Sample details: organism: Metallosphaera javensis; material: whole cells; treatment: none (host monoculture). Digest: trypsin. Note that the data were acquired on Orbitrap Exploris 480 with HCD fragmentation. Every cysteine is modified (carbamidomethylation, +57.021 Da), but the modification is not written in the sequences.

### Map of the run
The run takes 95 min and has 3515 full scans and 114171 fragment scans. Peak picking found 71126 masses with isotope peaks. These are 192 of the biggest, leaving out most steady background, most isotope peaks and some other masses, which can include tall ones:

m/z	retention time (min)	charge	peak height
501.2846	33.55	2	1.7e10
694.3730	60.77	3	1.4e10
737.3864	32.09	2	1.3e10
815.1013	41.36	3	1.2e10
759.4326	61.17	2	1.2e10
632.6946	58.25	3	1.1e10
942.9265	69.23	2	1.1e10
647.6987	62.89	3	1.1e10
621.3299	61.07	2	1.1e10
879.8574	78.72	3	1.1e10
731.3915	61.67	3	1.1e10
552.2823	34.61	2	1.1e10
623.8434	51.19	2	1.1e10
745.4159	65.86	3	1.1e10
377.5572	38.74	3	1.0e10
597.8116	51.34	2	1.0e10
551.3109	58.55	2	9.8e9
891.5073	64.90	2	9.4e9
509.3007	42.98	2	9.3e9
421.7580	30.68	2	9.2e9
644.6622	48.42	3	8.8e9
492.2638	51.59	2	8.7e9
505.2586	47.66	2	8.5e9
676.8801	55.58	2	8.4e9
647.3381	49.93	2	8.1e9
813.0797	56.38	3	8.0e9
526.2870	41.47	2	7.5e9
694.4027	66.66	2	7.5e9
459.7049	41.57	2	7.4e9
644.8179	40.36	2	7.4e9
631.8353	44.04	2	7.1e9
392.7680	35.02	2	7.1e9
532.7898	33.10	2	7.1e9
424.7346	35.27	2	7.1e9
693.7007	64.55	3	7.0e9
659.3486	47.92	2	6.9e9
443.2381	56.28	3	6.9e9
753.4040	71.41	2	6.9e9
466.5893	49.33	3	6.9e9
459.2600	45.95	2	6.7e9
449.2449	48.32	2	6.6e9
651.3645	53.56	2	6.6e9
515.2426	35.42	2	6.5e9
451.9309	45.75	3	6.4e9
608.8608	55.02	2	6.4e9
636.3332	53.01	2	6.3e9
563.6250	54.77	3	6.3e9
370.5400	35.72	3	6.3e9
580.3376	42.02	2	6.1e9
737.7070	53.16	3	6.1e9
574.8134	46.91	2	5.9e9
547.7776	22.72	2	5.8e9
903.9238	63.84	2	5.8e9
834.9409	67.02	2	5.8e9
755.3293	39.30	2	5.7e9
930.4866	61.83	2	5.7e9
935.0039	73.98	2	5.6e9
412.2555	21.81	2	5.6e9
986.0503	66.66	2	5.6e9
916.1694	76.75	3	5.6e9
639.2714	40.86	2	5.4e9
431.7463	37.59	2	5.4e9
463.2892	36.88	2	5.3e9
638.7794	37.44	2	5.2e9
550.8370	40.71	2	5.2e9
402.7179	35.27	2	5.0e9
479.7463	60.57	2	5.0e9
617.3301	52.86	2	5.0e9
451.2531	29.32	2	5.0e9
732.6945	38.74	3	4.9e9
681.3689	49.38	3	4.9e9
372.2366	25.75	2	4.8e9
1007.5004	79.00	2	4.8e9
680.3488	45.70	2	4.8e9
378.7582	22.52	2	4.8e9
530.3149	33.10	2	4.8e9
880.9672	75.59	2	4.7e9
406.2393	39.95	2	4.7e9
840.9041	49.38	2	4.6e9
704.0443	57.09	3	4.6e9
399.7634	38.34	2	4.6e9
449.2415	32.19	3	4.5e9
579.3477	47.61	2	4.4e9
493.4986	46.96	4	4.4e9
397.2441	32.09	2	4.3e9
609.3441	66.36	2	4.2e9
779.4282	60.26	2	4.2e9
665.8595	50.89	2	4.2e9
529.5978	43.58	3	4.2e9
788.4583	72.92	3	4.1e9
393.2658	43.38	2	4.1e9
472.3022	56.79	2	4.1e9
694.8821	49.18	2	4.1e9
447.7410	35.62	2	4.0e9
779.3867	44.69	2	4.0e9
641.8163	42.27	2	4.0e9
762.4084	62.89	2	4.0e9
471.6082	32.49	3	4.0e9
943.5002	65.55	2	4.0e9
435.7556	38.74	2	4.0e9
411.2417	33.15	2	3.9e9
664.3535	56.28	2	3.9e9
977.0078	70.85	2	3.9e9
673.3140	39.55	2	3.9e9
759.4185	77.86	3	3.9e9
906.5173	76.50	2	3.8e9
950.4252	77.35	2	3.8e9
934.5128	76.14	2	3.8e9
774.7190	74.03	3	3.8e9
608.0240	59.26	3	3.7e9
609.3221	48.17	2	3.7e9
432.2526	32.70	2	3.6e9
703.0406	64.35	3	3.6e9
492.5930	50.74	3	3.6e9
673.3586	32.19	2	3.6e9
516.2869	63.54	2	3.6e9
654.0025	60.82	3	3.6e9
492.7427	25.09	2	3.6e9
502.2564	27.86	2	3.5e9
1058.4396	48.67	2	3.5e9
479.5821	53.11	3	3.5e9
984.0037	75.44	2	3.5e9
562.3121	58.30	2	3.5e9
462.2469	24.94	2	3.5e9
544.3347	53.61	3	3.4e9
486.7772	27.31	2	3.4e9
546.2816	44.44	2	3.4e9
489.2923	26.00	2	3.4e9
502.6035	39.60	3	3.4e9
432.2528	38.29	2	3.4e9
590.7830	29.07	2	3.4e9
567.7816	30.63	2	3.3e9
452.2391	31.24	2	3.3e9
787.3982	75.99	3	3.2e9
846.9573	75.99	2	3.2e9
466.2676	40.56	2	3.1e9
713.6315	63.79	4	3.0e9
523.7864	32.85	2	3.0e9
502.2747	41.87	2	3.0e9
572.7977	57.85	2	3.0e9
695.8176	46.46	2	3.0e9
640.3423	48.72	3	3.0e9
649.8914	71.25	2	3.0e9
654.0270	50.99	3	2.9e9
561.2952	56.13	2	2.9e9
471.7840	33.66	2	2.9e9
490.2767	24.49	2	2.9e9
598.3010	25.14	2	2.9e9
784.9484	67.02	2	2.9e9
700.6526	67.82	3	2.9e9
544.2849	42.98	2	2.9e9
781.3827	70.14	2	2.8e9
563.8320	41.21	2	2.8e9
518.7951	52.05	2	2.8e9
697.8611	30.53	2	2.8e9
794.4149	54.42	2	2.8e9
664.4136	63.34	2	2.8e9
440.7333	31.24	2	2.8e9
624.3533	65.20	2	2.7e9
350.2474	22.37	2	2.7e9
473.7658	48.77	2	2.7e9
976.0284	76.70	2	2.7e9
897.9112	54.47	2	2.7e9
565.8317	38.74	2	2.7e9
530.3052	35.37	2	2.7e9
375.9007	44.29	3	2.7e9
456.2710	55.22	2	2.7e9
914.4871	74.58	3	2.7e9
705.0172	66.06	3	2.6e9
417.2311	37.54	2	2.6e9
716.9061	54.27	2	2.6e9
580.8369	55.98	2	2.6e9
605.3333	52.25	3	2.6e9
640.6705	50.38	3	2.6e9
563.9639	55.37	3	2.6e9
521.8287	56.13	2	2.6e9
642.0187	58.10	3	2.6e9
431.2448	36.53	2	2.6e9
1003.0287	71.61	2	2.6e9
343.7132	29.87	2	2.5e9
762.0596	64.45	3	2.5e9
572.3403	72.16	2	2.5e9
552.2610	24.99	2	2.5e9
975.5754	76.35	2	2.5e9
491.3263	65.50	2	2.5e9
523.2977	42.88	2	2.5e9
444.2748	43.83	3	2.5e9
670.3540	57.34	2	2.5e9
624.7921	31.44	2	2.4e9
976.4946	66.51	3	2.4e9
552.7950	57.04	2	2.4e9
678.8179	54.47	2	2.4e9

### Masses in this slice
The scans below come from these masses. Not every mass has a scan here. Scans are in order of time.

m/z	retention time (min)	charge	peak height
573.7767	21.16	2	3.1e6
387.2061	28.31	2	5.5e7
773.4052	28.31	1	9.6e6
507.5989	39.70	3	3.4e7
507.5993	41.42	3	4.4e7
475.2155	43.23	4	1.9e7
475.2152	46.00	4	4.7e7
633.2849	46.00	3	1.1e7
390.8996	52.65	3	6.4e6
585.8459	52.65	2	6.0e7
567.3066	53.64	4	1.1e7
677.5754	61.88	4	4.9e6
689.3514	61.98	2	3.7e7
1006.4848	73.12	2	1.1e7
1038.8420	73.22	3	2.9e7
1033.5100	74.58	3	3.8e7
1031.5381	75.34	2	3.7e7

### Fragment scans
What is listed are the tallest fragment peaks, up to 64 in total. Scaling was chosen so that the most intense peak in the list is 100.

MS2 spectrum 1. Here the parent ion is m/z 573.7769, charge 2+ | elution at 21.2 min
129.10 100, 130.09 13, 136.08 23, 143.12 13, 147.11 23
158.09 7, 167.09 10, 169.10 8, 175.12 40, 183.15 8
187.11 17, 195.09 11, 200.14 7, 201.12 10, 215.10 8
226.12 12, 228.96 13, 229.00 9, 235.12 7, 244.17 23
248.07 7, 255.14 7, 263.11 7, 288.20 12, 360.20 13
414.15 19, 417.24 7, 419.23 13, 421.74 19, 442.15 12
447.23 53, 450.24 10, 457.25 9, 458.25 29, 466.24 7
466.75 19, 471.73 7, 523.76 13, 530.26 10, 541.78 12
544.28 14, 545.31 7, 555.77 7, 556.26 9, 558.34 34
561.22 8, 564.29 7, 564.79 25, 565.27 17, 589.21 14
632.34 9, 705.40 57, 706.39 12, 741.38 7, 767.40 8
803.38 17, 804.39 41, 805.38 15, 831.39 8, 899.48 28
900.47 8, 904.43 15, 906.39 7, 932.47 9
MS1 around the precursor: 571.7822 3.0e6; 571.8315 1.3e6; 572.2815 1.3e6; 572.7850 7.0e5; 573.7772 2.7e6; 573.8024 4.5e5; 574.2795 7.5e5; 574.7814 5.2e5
Ion assignments:
175.12: y1 +R
360.20: y4 +GGA
558.34: y6 +VV
705.40: y7 +F
421.74: y8^2 +H
899.48: y9 +G
450.24: y9^2
530.26: y10^2 +C
248.07: b2 +SC
442.15: b4 +GH
589.21: b5 +F
158.09: y1-17
414.15: a4
561.22: a5
565.27: precursor-17^2
Plausible peptides:
1. SCGHFVVGGAR (prob. 0.99)

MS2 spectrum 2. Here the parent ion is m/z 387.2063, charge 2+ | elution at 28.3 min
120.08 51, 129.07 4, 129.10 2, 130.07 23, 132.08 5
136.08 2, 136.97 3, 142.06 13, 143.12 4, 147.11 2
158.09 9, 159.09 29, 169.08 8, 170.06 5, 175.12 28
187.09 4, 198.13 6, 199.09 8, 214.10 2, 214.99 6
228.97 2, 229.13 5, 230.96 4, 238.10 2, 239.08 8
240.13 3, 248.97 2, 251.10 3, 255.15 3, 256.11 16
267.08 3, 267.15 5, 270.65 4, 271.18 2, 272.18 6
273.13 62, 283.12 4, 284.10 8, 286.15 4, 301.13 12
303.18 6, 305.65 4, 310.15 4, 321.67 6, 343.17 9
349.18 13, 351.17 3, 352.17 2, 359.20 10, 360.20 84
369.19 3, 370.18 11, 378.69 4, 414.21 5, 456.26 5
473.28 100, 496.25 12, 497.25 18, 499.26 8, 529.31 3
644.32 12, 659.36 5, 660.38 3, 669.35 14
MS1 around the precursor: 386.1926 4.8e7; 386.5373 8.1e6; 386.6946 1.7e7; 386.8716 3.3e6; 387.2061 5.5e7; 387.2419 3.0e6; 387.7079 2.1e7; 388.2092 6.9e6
Ion assignments:
175.12: y1 +R
303.18: y3 +GA
360.20: y4 +G
473.28: y5 +L
659.36: y6 +W
301.13: b2 +NW
414.21: b3 +L
158.09: y1-17
229.13: y2-17
286.15: y3-17
343.17: y4-17
456.26: y5-17
321.67: y6-17^2
283.12: b2-18
284.10: b2-17
273.13: a2
378.69: precursor-17^2
129.07: int(GA)
159.09: immonium W
Plausible peptides:
1. NWLGGAR (prob. 0.90)

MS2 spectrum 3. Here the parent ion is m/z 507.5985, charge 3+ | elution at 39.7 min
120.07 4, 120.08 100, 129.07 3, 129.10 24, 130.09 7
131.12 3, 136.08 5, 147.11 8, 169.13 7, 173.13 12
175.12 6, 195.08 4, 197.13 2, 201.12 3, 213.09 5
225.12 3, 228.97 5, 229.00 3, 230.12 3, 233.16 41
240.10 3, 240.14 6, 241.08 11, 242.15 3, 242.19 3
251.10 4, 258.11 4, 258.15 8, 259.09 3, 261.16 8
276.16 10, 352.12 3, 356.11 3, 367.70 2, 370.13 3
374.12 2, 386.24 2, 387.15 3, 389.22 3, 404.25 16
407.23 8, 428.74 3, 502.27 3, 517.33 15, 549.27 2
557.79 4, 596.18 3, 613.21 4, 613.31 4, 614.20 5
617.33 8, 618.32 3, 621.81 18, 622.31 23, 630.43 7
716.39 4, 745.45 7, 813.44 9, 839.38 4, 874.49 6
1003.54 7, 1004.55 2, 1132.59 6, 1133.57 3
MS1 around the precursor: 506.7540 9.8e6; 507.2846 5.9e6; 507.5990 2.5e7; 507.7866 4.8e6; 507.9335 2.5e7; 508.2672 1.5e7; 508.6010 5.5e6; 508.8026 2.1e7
Ion assignments:
147.11: y1 +K
276.16: y2 +E
404.25: y3 +K
517.33: y4 +L
630.43: y5 +I
261.16: b2 +FL
129.10: y1-18
130.09: y1-17
258.15: y2-18
386.24: y3-18
428.74: y7-17^2
557.79: y9-17^2
621.81: y10-18^2
622.31: y10-17^2
233.16: a2
241.08: int(EE-18)
242.19: int(LK)
259.09: int(EE)
120.08: immonium F
Plausible peptides:
1. FLEEEENILKEK (prob. 0.99)

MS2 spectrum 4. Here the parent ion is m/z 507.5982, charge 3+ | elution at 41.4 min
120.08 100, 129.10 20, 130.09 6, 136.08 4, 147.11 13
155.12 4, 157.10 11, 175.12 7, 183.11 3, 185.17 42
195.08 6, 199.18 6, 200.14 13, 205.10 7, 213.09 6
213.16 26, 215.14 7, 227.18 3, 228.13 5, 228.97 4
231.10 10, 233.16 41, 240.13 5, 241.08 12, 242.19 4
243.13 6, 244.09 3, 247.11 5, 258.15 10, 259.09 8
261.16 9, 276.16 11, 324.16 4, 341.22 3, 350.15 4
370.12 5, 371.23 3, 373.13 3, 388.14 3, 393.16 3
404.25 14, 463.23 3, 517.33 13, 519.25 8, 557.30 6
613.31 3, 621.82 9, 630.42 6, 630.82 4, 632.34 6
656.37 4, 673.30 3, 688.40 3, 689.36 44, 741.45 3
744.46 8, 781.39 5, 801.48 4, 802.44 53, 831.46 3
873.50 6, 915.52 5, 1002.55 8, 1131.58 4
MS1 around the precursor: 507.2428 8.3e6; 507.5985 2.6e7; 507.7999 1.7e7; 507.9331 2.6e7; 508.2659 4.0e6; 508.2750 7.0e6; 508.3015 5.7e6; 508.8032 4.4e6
The same precursor as scan 3, but 2 min later. Recurring here: that scan's b2, y1, y2, y3, y4 and y5.
Ion assignments:
147.11: y1 +K
276.16: y2 +E
404.25: y3 +K
517.33: y4 +L
630.42: y5 +I
744.46: y6 +N
873.50: y7 +E
1002.55: y8 +E
1131.58: y9 +E
630.82: y10^2 +E
261.16: b2 +FL
519.25: b4 +EE
129.10: y1-18
130.09: y1-17
258.15: y2-18
557.30: y9-18^2
621.82: y10-18^2
233.16: a2
199.18: int(IL-28)
200.14: int(NI-28)
215.14: int(LE-28)
227.18: int(IL)
228.13: int(NI)
231.10: int(EE-28)
241.08: int(EE-18)
242.19: int(LK)
243.13: int(LE)
244.09: int(EN)
259.09: int(EE)
341.22: int(NIL)
370.12: int(EEE-18)
371.23: int(LKE)
373.13: int(EEN)
388.14: int(EEE)
120.08: immonium F
Plausible peptides:
1. FLEEEENILKEK (prob. 0.99)

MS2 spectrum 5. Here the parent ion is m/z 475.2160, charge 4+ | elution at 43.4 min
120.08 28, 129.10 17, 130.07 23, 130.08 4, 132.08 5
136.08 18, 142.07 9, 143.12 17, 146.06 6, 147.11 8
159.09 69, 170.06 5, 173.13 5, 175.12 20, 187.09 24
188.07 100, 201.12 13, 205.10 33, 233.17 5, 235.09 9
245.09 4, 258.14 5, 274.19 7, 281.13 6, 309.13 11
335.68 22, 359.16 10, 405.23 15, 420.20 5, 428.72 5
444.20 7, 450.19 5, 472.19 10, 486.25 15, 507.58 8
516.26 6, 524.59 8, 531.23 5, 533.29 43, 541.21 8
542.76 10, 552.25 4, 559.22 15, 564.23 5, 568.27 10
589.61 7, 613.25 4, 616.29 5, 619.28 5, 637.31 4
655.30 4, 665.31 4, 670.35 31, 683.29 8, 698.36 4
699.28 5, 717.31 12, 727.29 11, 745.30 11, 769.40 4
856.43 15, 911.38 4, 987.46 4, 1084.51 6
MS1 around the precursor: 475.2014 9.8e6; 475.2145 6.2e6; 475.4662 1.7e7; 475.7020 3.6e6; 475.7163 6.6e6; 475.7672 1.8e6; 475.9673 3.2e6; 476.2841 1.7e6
Ion assignments:
175.12: y1 +R
274.19: y2 +V
405.23: y3 +M
533.29: y4 +Q
670.35: y5 +H
335.68: y5^2
856.43: y6 +W
428.72: y6^2
987.46: y7 +M
1084.51: y8 +P
542.76: y8^2
616.29: y9^2 +F
911.38: b7
683.29: b10^2 +MWH
516.26: y4-17
420.20: y6-17^2
120.08: immonium F
159.09: immonium W
Plausible peptides:
1. M[Oxidation]MDMK[Methyl]FPMWHQMVR (prob. 0.30)
2. MMDM[Oxidation]K[Methyl]FPMWHQMVR (prob. 0.25)
3. MM[Oxidation]DMK[Methyl]FPMWHQMVR (prob. 0.20)
4. MMD[Methyl]M[Oxidation]KFPMWHQMVR (prob. 0.15)
The site of the modification is ambiguous.

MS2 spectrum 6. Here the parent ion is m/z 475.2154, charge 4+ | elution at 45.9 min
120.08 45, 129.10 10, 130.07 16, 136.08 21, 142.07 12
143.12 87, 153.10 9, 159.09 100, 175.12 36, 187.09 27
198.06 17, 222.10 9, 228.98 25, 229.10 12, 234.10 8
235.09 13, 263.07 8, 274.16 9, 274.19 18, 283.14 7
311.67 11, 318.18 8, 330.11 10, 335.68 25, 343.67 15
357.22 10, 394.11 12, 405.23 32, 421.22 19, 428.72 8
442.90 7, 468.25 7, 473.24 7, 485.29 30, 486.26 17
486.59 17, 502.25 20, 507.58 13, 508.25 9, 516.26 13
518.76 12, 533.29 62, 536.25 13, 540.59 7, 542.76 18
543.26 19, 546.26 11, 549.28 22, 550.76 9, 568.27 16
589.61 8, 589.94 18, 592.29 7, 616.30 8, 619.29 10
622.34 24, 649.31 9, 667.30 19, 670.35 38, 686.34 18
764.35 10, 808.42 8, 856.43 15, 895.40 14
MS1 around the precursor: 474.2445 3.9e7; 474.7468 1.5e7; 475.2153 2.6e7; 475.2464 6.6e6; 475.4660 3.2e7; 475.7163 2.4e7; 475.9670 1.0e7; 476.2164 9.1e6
Ion assignments:
175.12: y1 +R
274.19: y2 +V
405.23: y3 +M
533.29: y4 +Q
670.35: y5 +H
335.68: y5^2
856.43: y6 +W
428.72: y6^2
542.76: y8^2 +PM
616.30: y9^2 +F
502.25: y11^3 +MK[Methyl]
540.59: y12^3 +D
394.11: b3 +M[Oxidation]MD
516.26: y4-17
330.11: b3-64
536.25: int(DMK[Methyl]F)
120.08: immonium F
159.09: immonium W
543.26: y8^2 M+1
Plausible peptides:
1. M[Oxidation]MDMK[Methyl]FPMWHQMVR (prob. 0.40)
2. MM[Oxidation]DMK[Methyl]FPMWHQMVR (prob. 0.30)
3. MMDM[Oxidation]K[Methyl]FPMWHQMVR (prob. 0.10)
4. M[Oxidation]MD[Methyl]MKFPMWHQMVR (prob. 0.05)
The site of the modification is ambiguous.

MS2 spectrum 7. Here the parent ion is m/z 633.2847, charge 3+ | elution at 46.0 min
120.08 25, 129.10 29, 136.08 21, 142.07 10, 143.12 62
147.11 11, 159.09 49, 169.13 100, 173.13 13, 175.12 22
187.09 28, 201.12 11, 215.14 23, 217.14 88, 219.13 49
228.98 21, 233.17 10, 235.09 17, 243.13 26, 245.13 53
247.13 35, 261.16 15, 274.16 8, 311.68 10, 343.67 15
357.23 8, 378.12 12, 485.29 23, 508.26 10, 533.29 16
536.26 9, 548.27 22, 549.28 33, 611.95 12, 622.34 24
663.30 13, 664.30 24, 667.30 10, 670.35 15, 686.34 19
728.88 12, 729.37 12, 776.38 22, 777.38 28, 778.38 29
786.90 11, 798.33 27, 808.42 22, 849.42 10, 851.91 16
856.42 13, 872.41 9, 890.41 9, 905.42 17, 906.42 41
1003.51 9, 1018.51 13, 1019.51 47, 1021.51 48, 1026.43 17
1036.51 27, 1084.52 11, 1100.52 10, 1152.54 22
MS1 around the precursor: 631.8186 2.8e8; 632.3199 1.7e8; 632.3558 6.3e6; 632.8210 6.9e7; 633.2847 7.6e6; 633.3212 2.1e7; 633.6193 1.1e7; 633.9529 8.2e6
Ion assignments:
175.12: y1 +R
549.28: y4 +QM[Oxidation]V
686.34: y5 +H
343.67: y5^2
872.41: y6 +W
1100.52: y8 +PM
378.12: b3 +MMD
798.33: b6 +MK[Methyl]F
1026.43: b8 +PM
357.23: y3-64
622.34: y5-64
311.68: y5-64^2
808.42: y6-64
1036.51: y8-64
235.09: a2
611.95: precursor-64^3
120.08: immonium F
159.09: immonium W
Plausible peptides:
1. MMDMK[Methyl]FPMWHQM[Oxidation]VR (prob. 0.30)

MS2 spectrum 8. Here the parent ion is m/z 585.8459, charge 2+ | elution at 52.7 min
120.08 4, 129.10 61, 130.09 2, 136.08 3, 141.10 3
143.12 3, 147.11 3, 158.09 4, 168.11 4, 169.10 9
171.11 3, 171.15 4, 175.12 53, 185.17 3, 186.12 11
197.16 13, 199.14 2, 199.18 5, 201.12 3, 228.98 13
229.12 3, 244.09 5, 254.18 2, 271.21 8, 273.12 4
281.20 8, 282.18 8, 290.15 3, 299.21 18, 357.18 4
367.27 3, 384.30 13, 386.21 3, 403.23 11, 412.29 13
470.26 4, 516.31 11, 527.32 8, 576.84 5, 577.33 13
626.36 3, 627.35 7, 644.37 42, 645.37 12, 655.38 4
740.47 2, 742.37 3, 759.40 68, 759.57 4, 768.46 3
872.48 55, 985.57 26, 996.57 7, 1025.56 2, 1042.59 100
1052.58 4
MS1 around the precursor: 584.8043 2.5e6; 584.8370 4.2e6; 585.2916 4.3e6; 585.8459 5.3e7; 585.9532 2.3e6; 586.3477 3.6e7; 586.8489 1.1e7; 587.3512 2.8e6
Ion assignments:
175.12: y1 +R
290.15: y2 +D
403.23: y3 +L
516.31: y4 +I
644.37: y5 +Q
759.40: y6 +D
872.48: y7 +I
985.57: y8 +L
1042.59: y9 +G
186.12: b2 +KG
299.21: b3 +L
412.29: b4 +I
527.32: b5 +D
655.38: b6 +Q
768.46: b7 +I
996.57: b9 +LD
158.09: y1-17
273.12: y2-17
386.21: y3-17
626.36: y5-18
627.35: y5-17
742.37: y6-17
1025.56: y9-17
168.11: b2-18
169.10: b2-17
281.20: b3-18
282.18: b3-17
271.21: a3
384.30: a4
740.47: a7
576.84: precursor-18^2
577.33: precursor-17^2
143.12: int(GL-28)
171.11: int(GL)
201.12: int(ID-28)
229.12: int(ID)
244.09: int(DQ)
357.18: int(IDQ)
470.26: int(LIDQ)
Plausible peptides:
1. KGLIDQILDR (prob. 0.99)

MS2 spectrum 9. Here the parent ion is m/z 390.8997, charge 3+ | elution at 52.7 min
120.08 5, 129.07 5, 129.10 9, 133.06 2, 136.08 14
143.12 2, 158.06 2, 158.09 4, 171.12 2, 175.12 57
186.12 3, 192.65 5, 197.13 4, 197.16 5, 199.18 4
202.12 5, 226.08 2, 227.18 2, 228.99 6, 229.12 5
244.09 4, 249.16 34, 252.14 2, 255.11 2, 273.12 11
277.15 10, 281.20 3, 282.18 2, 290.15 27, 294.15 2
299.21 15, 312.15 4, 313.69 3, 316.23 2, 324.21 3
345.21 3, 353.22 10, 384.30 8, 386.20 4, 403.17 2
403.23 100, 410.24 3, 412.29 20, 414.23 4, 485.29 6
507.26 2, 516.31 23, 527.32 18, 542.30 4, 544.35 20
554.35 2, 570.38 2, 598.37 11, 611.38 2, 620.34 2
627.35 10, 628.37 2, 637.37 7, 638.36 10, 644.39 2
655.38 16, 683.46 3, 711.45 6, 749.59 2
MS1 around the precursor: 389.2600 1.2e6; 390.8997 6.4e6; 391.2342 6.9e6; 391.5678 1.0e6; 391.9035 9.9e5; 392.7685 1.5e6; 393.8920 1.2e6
The same neutral mass as scan 8, at another charge and at about the same time. Shared peaks include that scan's b3, b4, b5, b6, y1, y2, y3 and y4.
Ion assignments:
175.12: y1 +R
290.15: y2 +D
403.23: y3 +L
202.12: y3^2
516.31: y4 +I
186.12: b2 +KG
299.21: b3 +L
412.29: b4 +I
527.32: b5 +D
655.38: b6 +Q
158.09: y1-17
273.12: y2-17
386.20: y3-17
313.69: y5-18^2
281.20: b3-18
282.18: b3-17
637.37: b6-18
638.36: b6-17
384.30: a4
199.18: int(LI-28)
227.18: int(LI)
229.12: int(ID)
244.09: int(DQ)
Plausible peptides:
1. KGLIDQILDR (prob. 0.99)

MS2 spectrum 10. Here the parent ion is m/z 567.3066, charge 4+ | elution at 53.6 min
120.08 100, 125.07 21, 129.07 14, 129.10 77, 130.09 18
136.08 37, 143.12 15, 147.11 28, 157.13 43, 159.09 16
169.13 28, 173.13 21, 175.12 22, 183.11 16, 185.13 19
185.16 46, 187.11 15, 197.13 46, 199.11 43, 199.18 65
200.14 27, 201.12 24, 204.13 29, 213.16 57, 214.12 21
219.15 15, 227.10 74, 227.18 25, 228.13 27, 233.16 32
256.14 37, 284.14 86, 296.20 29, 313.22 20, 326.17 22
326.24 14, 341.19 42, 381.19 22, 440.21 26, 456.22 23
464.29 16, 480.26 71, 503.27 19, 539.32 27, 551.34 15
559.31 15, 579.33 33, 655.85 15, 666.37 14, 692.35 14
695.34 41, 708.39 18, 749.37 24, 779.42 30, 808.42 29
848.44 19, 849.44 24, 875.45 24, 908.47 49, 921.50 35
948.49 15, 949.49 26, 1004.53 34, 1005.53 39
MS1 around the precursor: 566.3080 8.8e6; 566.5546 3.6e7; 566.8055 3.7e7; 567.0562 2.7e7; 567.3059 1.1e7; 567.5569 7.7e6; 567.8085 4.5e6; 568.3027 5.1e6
Ion assignments:
147.11: y1 +K
204.13: y2 +G
341.19: y3 +H
456.22: y4 +D
692.35: y6 +HV
749.37: y7 +G
848.44: y8 +V
1004.53: y10 +GV
559.31: y11^2 +I
129.10: y1-18
130.09: y1-17
187.11: y2-17
779.42: b15-17^2
159.09: immonium W
1005.53: y10 M+1
Plausible peptides:
1. AWPKVQPEVNIGVVGHVDHGK (prob. 0.90)

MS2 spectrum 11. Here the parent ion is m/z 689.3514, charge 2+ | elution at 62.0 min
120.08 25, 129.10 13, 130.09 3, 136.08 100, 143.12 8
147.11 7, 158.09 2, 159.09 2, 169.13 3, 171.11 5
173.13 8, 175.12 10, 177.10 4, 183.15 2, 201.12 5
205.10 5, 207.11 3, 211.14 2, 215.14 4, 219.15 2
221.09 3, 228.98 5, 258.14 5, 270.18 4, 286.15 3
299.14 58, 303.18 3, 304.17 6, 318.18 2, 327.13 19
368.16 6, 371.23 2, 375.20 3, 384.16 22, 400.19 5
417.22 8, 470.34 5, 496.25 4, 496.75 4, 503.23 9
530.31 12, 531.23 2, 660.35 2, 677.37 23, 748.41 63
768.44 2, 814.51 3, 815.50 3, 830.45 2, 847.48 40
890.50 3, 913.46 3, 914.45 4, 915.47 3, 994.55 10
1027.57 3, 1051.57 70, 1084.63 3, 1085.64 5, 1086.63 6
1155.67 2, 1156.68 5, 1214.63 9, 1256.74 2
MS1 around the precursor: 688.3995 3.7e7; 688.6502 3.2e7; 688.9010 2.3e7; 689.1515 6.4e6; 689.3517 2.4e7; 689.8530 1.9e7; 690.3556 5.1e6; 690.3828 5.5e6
Ion assignments:
175.12: y1 +R
303.18: y2 +Q
417.22: y3 +N
530.31: y4 +I
677.37: y5 +F
748.41: y6 +A
847.48: y7 +V
994.55: y8 +F
1051.57: y9 +G
1214.63: y10 +Y
327.13: b2 +YY
384.16: b3 +G
531.23: b4 +F
158.09: y1-17
286.15: y2-17
400.19: y3-17
660.35: y5-17
830.45: y7-17
299.14: a2
503.23: a4
143.12: int(VA-28)
171.11: int(VA)
177.10: int(GF-28)
205.10: int(GF)
221.09: int(YG)
304.17: int(GFV)
318.18: int(FVA)
368.16: int(YGF)
375.20: int(FIN)
120.08: immonium F
136.08: immonium Y
Plausible peptides:
1. YYGFVAFINQR (prob. 0.99)

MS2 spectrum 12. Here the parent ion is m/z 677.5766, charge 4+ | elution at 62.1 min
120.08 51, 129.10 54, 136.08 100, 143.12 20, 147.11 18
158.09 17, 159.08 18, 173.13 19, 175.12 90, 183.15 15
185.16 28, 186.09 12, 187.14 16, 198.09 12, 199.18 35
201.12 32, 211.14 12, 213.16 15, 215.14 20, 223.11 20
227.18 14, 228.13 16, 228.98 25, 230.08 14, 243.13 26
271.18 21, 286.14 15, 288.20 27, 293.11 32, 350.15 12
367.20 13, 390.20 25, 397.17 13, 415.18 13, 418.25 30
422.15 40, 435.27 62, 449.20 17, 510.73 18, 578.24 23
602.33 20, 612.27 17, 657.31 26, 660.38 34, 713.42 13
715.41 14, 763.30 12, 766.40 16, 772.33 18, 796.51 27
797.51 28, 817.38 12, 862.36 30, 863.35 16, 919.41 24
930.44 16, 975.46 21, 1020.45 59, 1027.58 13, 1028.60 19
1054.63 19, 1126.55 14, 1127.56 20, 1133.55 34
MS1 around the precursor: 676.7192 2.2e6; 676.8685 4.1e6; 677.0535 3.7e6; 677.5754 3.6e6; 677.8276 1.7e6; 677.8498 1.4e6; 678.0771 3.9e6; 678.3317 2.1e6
Ion assignments:
175.12: y1 +R
657.31: y5
772.33: y6 +D
919.41: y7 +F
1020.45: y8 +T
510.73: y8^2
1133.55: y9 +I
817.38: y14^2
763.30: b6
862.36: b7 +V
975.46: b8 +I
158.09: y1-17
223.11: a2
350.15: int(PHD)
612.27: int(PHDYV)
120.08: immonium F
136.08: immonium Y
Plausible peptides:
1. SYPHDYVIVDNASLITFDHDMVR (prob. 0.90)

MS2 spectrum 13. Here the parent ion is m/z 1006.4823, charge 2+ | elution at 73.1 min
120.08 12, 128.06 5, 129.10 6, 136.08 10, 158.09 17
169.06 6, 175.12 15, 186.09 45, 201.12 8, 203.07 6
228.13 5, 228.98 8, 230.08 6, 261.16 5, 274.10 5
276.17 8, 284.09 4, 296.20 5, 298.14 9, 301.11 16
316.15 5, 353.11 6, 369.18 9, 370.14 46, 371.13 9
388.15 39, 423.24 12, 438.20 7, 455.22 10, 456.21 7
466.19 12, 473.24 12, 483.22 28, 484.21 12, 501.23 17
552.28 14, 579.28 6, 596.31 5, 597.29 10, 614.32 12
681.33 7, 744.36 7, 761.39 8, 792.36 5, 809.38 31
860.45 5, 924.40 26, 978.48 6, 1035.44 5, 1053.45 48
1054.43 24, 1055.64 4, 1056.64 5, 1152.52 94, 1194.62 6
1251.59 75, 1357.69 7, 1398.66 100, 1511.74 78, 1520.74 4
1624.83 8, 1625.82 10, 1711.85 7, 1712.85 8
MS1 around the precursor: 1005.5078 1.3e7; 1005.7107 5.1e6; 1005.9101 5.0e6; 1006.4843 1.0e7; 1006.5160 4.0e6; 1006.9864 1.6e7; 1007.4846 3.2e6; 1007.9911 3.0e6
Ion assignments:
175.12: y1 +R
276.17: y2 +T
423.24: y3 +F
552.28: y4 +E
681.33: y5 +E
809.38: y6 +Q
924.40: y7 +D
1053.45: y8 +E
1152.52: y9 +V
1251.59: y10 +V
1398.66: y11 +F
1511.74: y12 +L
1624.83: y13 +I
1711.85: y14 +S
186.09: b2 +NA
301.11: b3 +D
388.15: b4 +S
501.23: b5 +I
614.32: b6 +L
761.39: b7 +F
860.45: b8 +V
792.36: y6-17
1035.44: y8-18
169.06: b2-17
284.09: b3-17
370.14: b4-18
483.22: b5-18
596.31: b6-18
597.29: b6-17
744.36: b7-17
158.09: a2
473.24: a5
201.12: int(SI)
203.07: int(DS)
261.16: int(LF)
274.10: int(ADS)
298.14: int(DSI-18)
316.15: int(DSI)
120.08: immonium F
1712.85: y14 M+1
Plausible peptides:
1. NADSILFVVEDQEEFTR (prob. 0.99)

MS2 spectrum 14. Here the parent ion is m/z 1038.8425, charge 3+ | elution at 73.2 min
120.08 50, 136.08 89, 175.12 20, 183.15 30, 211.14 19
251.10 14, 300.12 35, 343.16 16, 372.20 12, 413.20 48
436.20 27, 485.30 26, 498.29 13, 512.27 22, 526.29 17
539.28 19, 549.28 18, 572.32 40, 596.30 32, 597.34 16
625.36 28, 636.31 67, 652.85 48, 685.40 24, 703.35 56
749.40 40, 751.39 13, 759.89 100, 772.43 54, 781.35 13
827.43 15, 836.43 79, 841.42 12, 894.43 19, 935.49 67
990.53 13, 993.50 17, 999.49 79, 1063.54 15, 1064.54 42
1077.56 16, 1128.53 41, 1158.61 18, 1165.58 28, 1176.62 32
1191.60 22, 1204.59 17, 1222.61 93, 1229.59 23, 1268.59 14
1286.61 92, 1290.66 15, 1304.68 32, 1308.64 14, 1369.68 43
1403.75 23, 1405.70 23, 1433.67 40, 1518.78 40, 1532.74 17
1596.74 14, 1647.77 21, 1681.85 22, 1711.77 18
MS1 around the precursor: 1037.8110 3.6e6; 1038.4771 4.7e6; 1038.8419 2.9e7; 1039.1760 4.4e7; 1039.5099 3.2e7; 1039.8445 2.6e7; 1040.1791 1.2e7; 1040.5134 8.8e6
Ion assignments:
636.31: y5
749.40: y6 +L
836.43: y7 +S
999.49: y8 +Y
1128.53: y9 +E
1229.59: y10 +T
1286.61: y11 +G
1433.67: y12 +F
1596.74: y13 +Y
1711.77: y14 +D
211.14: b2 +LP
413.20: b4 +SD
526.29: b5 +L
625.36: b6 +V
990.53: b9 +IDH
1077.56: b10 +S
539.28: b10^2
1176.62: b11 +V
1304.68: b12 +Q
652.85: b12^2
1403.75: b13 +V
1518.78: b14 +D
759.89: b14^2
1681.85: b15 +Y
841.42: b15^2
1165.58: y10-64
1268.59: y11-18
1532.74: y13-64
1158.61: b11-18
751.39: b14-17^2
183.15: a2
498.29: a5
251.10: int(YS)
300.12: int(PSD)
343.16: int(QVD)
512.27: int(PSDLV)
120.08: immonium F
136.08: immonium Y
Plausible peptides:
1. LPSDLVIDHSVQVDYFGTEYSLS[Formyl]LNM[Oxidation]K (prob. 0.85)

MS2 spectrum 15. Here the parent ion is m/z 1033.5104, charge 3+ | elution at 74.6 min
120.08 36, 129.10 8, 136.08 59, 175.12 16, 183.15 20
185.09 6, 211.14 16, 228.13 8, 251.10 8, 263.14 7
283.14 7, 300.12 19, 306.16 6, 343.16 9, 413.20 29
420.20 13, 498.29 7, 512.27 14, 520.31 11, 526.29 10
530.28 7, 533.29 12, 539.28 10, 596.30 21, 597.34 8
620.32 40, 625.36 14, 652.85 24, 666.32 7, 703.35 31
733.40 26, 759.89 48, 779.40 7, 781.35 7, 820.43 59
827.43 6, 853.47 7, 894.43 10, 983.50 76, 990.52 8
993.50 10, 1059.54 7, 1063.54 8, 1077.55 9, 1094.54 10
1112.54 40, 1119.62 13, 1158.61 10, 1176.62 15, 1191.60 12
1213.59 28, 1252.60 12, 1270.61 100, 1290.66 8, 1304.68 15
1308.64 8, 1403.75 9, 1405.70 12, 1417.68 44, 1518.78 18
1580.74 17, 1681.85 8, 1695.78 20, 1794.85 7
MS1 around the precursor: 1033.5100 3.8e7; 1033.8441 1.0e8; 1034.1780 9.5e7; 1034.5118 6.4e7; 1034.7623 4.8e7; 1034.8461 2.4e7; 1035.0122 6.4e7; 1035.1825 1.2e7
Relative to scan 14, the neutral mass is about 16.00 Da lighter. Recurring here: that scan's b10^2, b11, b12, b12^2, b13, b14, b14^2 and b15. Shifted by that mass: that scan's y5 to 620.32, y6 to 733.40, y7 to 820.43, y8 to 983.50, y9 to 1112.54.
Ion assignments:
620.32: y5
733.40: y6 +L
820.43: y7 +S
983.50: y8 +Y
1112.54: y9 +E
1213.59: y10 +T
1270.61: y11 +G
1417.68: y12 +F
1580.74: y13 +Y
1695.78: y14 +D
1794.85: y15 +V
211.14: b2 +LP
413.20: b4 +SD
526.29: b5 +L
625.36: b6 +V
853.47: b8 +ID
990.52: b9 +H
1077.55: b10 +S
539.28: b10^2
1176.62: b11 +V
1304.68: b12 +Q
652.85: b12^2
1403.75: b13 +V
1518.78: b14 +D
759.89: b14^2
1681.85: b15 +Y
129.10: y1-18
1094.54: y9-18
1252.60: y11-18
1059.54: b10-18
530.28: b10-18^2
1158.61: b11-18
183.15: a2
498.29: a5
185.09: int(PS)
228.13: int(VQ)
251.10: int(YS)
300.12: int(PSD)
343.16: int(QVD)
512.27: int(PSDLV)
120.08: immonium F
136.08: immonium Y
Plausible peptides:
1. LPSDLVIDHSVQVDYFGTEYSLS[Formyl]LNMK (prob. 0.60)

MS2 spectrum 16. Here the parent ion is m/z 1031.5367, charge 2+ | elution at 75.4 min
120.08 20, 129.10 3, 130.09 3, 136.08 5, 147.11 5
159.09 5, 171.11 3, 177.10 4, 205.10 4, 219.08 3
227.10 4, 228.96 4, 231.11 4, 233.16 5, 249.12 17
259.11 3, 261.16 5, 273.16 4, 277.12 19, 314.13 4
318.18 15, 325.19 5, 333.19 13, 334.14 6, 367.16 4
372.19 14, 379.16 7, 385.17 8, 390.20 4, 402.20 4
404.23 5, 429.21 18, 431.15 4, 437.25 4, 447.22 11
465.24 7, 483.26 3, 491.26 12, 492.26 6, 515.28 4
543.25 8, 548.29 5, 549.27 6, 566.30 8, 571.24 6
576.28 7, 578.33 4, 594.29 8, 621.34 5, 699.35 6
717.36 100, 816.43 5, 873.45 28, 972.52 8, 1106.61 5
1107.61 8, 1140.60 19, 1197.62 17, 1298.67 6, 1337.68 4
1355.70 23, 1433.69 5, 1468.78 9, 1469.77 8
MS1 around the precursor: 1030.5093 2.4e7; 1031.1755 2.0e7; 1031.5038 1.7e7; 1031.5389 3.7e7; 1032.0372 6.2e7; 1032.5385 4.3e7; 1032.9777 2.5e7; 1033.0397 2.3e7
Ion assignments:
147.11: y1 +K
333.19: y2 +W
404.23: y3 +A
491.26: y4 +S
717.36: y6 +PE
816.43: y7 +V
873.45: y8 +G
972.52: y9 +V
1140.60: y11 +PA
1197.62: y12 +G
1298.67: y13 +T
1355.70: y14 +G
1468.78: y15 +L
277.12: b2 +EF
390.20: b3 +L
447.22: b4 +G
594.29: b5 +F
129.10: y1-18
130.09: y1-17
699.35: y6-18
1337.68: y14-18
259.11: b2-18
372.19: b3-18
429.21: b4-18
576.28: b5-18
249.12: a2
566.30: a5
171.11: int(LG)
177.10: int(GF-28)
205.10: int(GF)
227.10: int(PE)
233.16: int(FL-28)
261.16: int(FL)
314.13: int(PES)
318.18: int(FLG)
325.19: int(GPAV)
385.17: int(PESA)
120.08: immonium F
159.09: immonium W
Plausible peptides:
1. EFLGFLGTGPAVGVPESAWK (prob. 0.99)

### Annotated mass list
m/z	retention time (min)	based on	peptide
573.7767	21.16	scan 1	SCGHFVVGGAR
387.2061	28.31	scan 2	NWLGGAR
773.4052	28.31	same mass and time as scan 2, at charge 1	NWLGGAR
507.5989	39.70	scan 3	FLEEEENILKEK
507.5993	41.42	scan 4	FLEEEENILKEK
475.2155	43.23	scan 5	M[Oxidation]MDMK[Methyl]FPMWHQMVR (site uncertain)
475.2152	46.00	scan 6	M[Oxidation]MDMK[Methyl]FPMWHQMVR (site uncertain)
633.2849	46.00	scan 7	MMDMK[Methyl]FPMWHQM[Oxidation]VR (only a guess)
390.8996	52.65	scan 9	KGLIDQILDR
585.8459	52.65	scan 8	KGLIDQILDR
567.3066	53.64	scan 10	AWPKVQPEVNIGVVGHVDHGK
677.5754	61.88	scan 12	SYPHDYVIVDNASLITFDHDMVR
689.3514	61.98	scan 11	YYGFVAFINQR
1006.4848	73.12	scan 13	NADSILFVVEDQEEFTR
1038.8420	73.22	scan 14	LPSDLVIDHSVQVDYFGTEYSLS[Formyl]LNM[Oxidation]K
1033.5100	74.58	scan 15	LPSDLVIDHSVQVDYFGTEYSLS[Formyl]LNMK (uncertain)
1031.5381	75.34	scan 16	EFLGFLGTGPAVGVPESAWK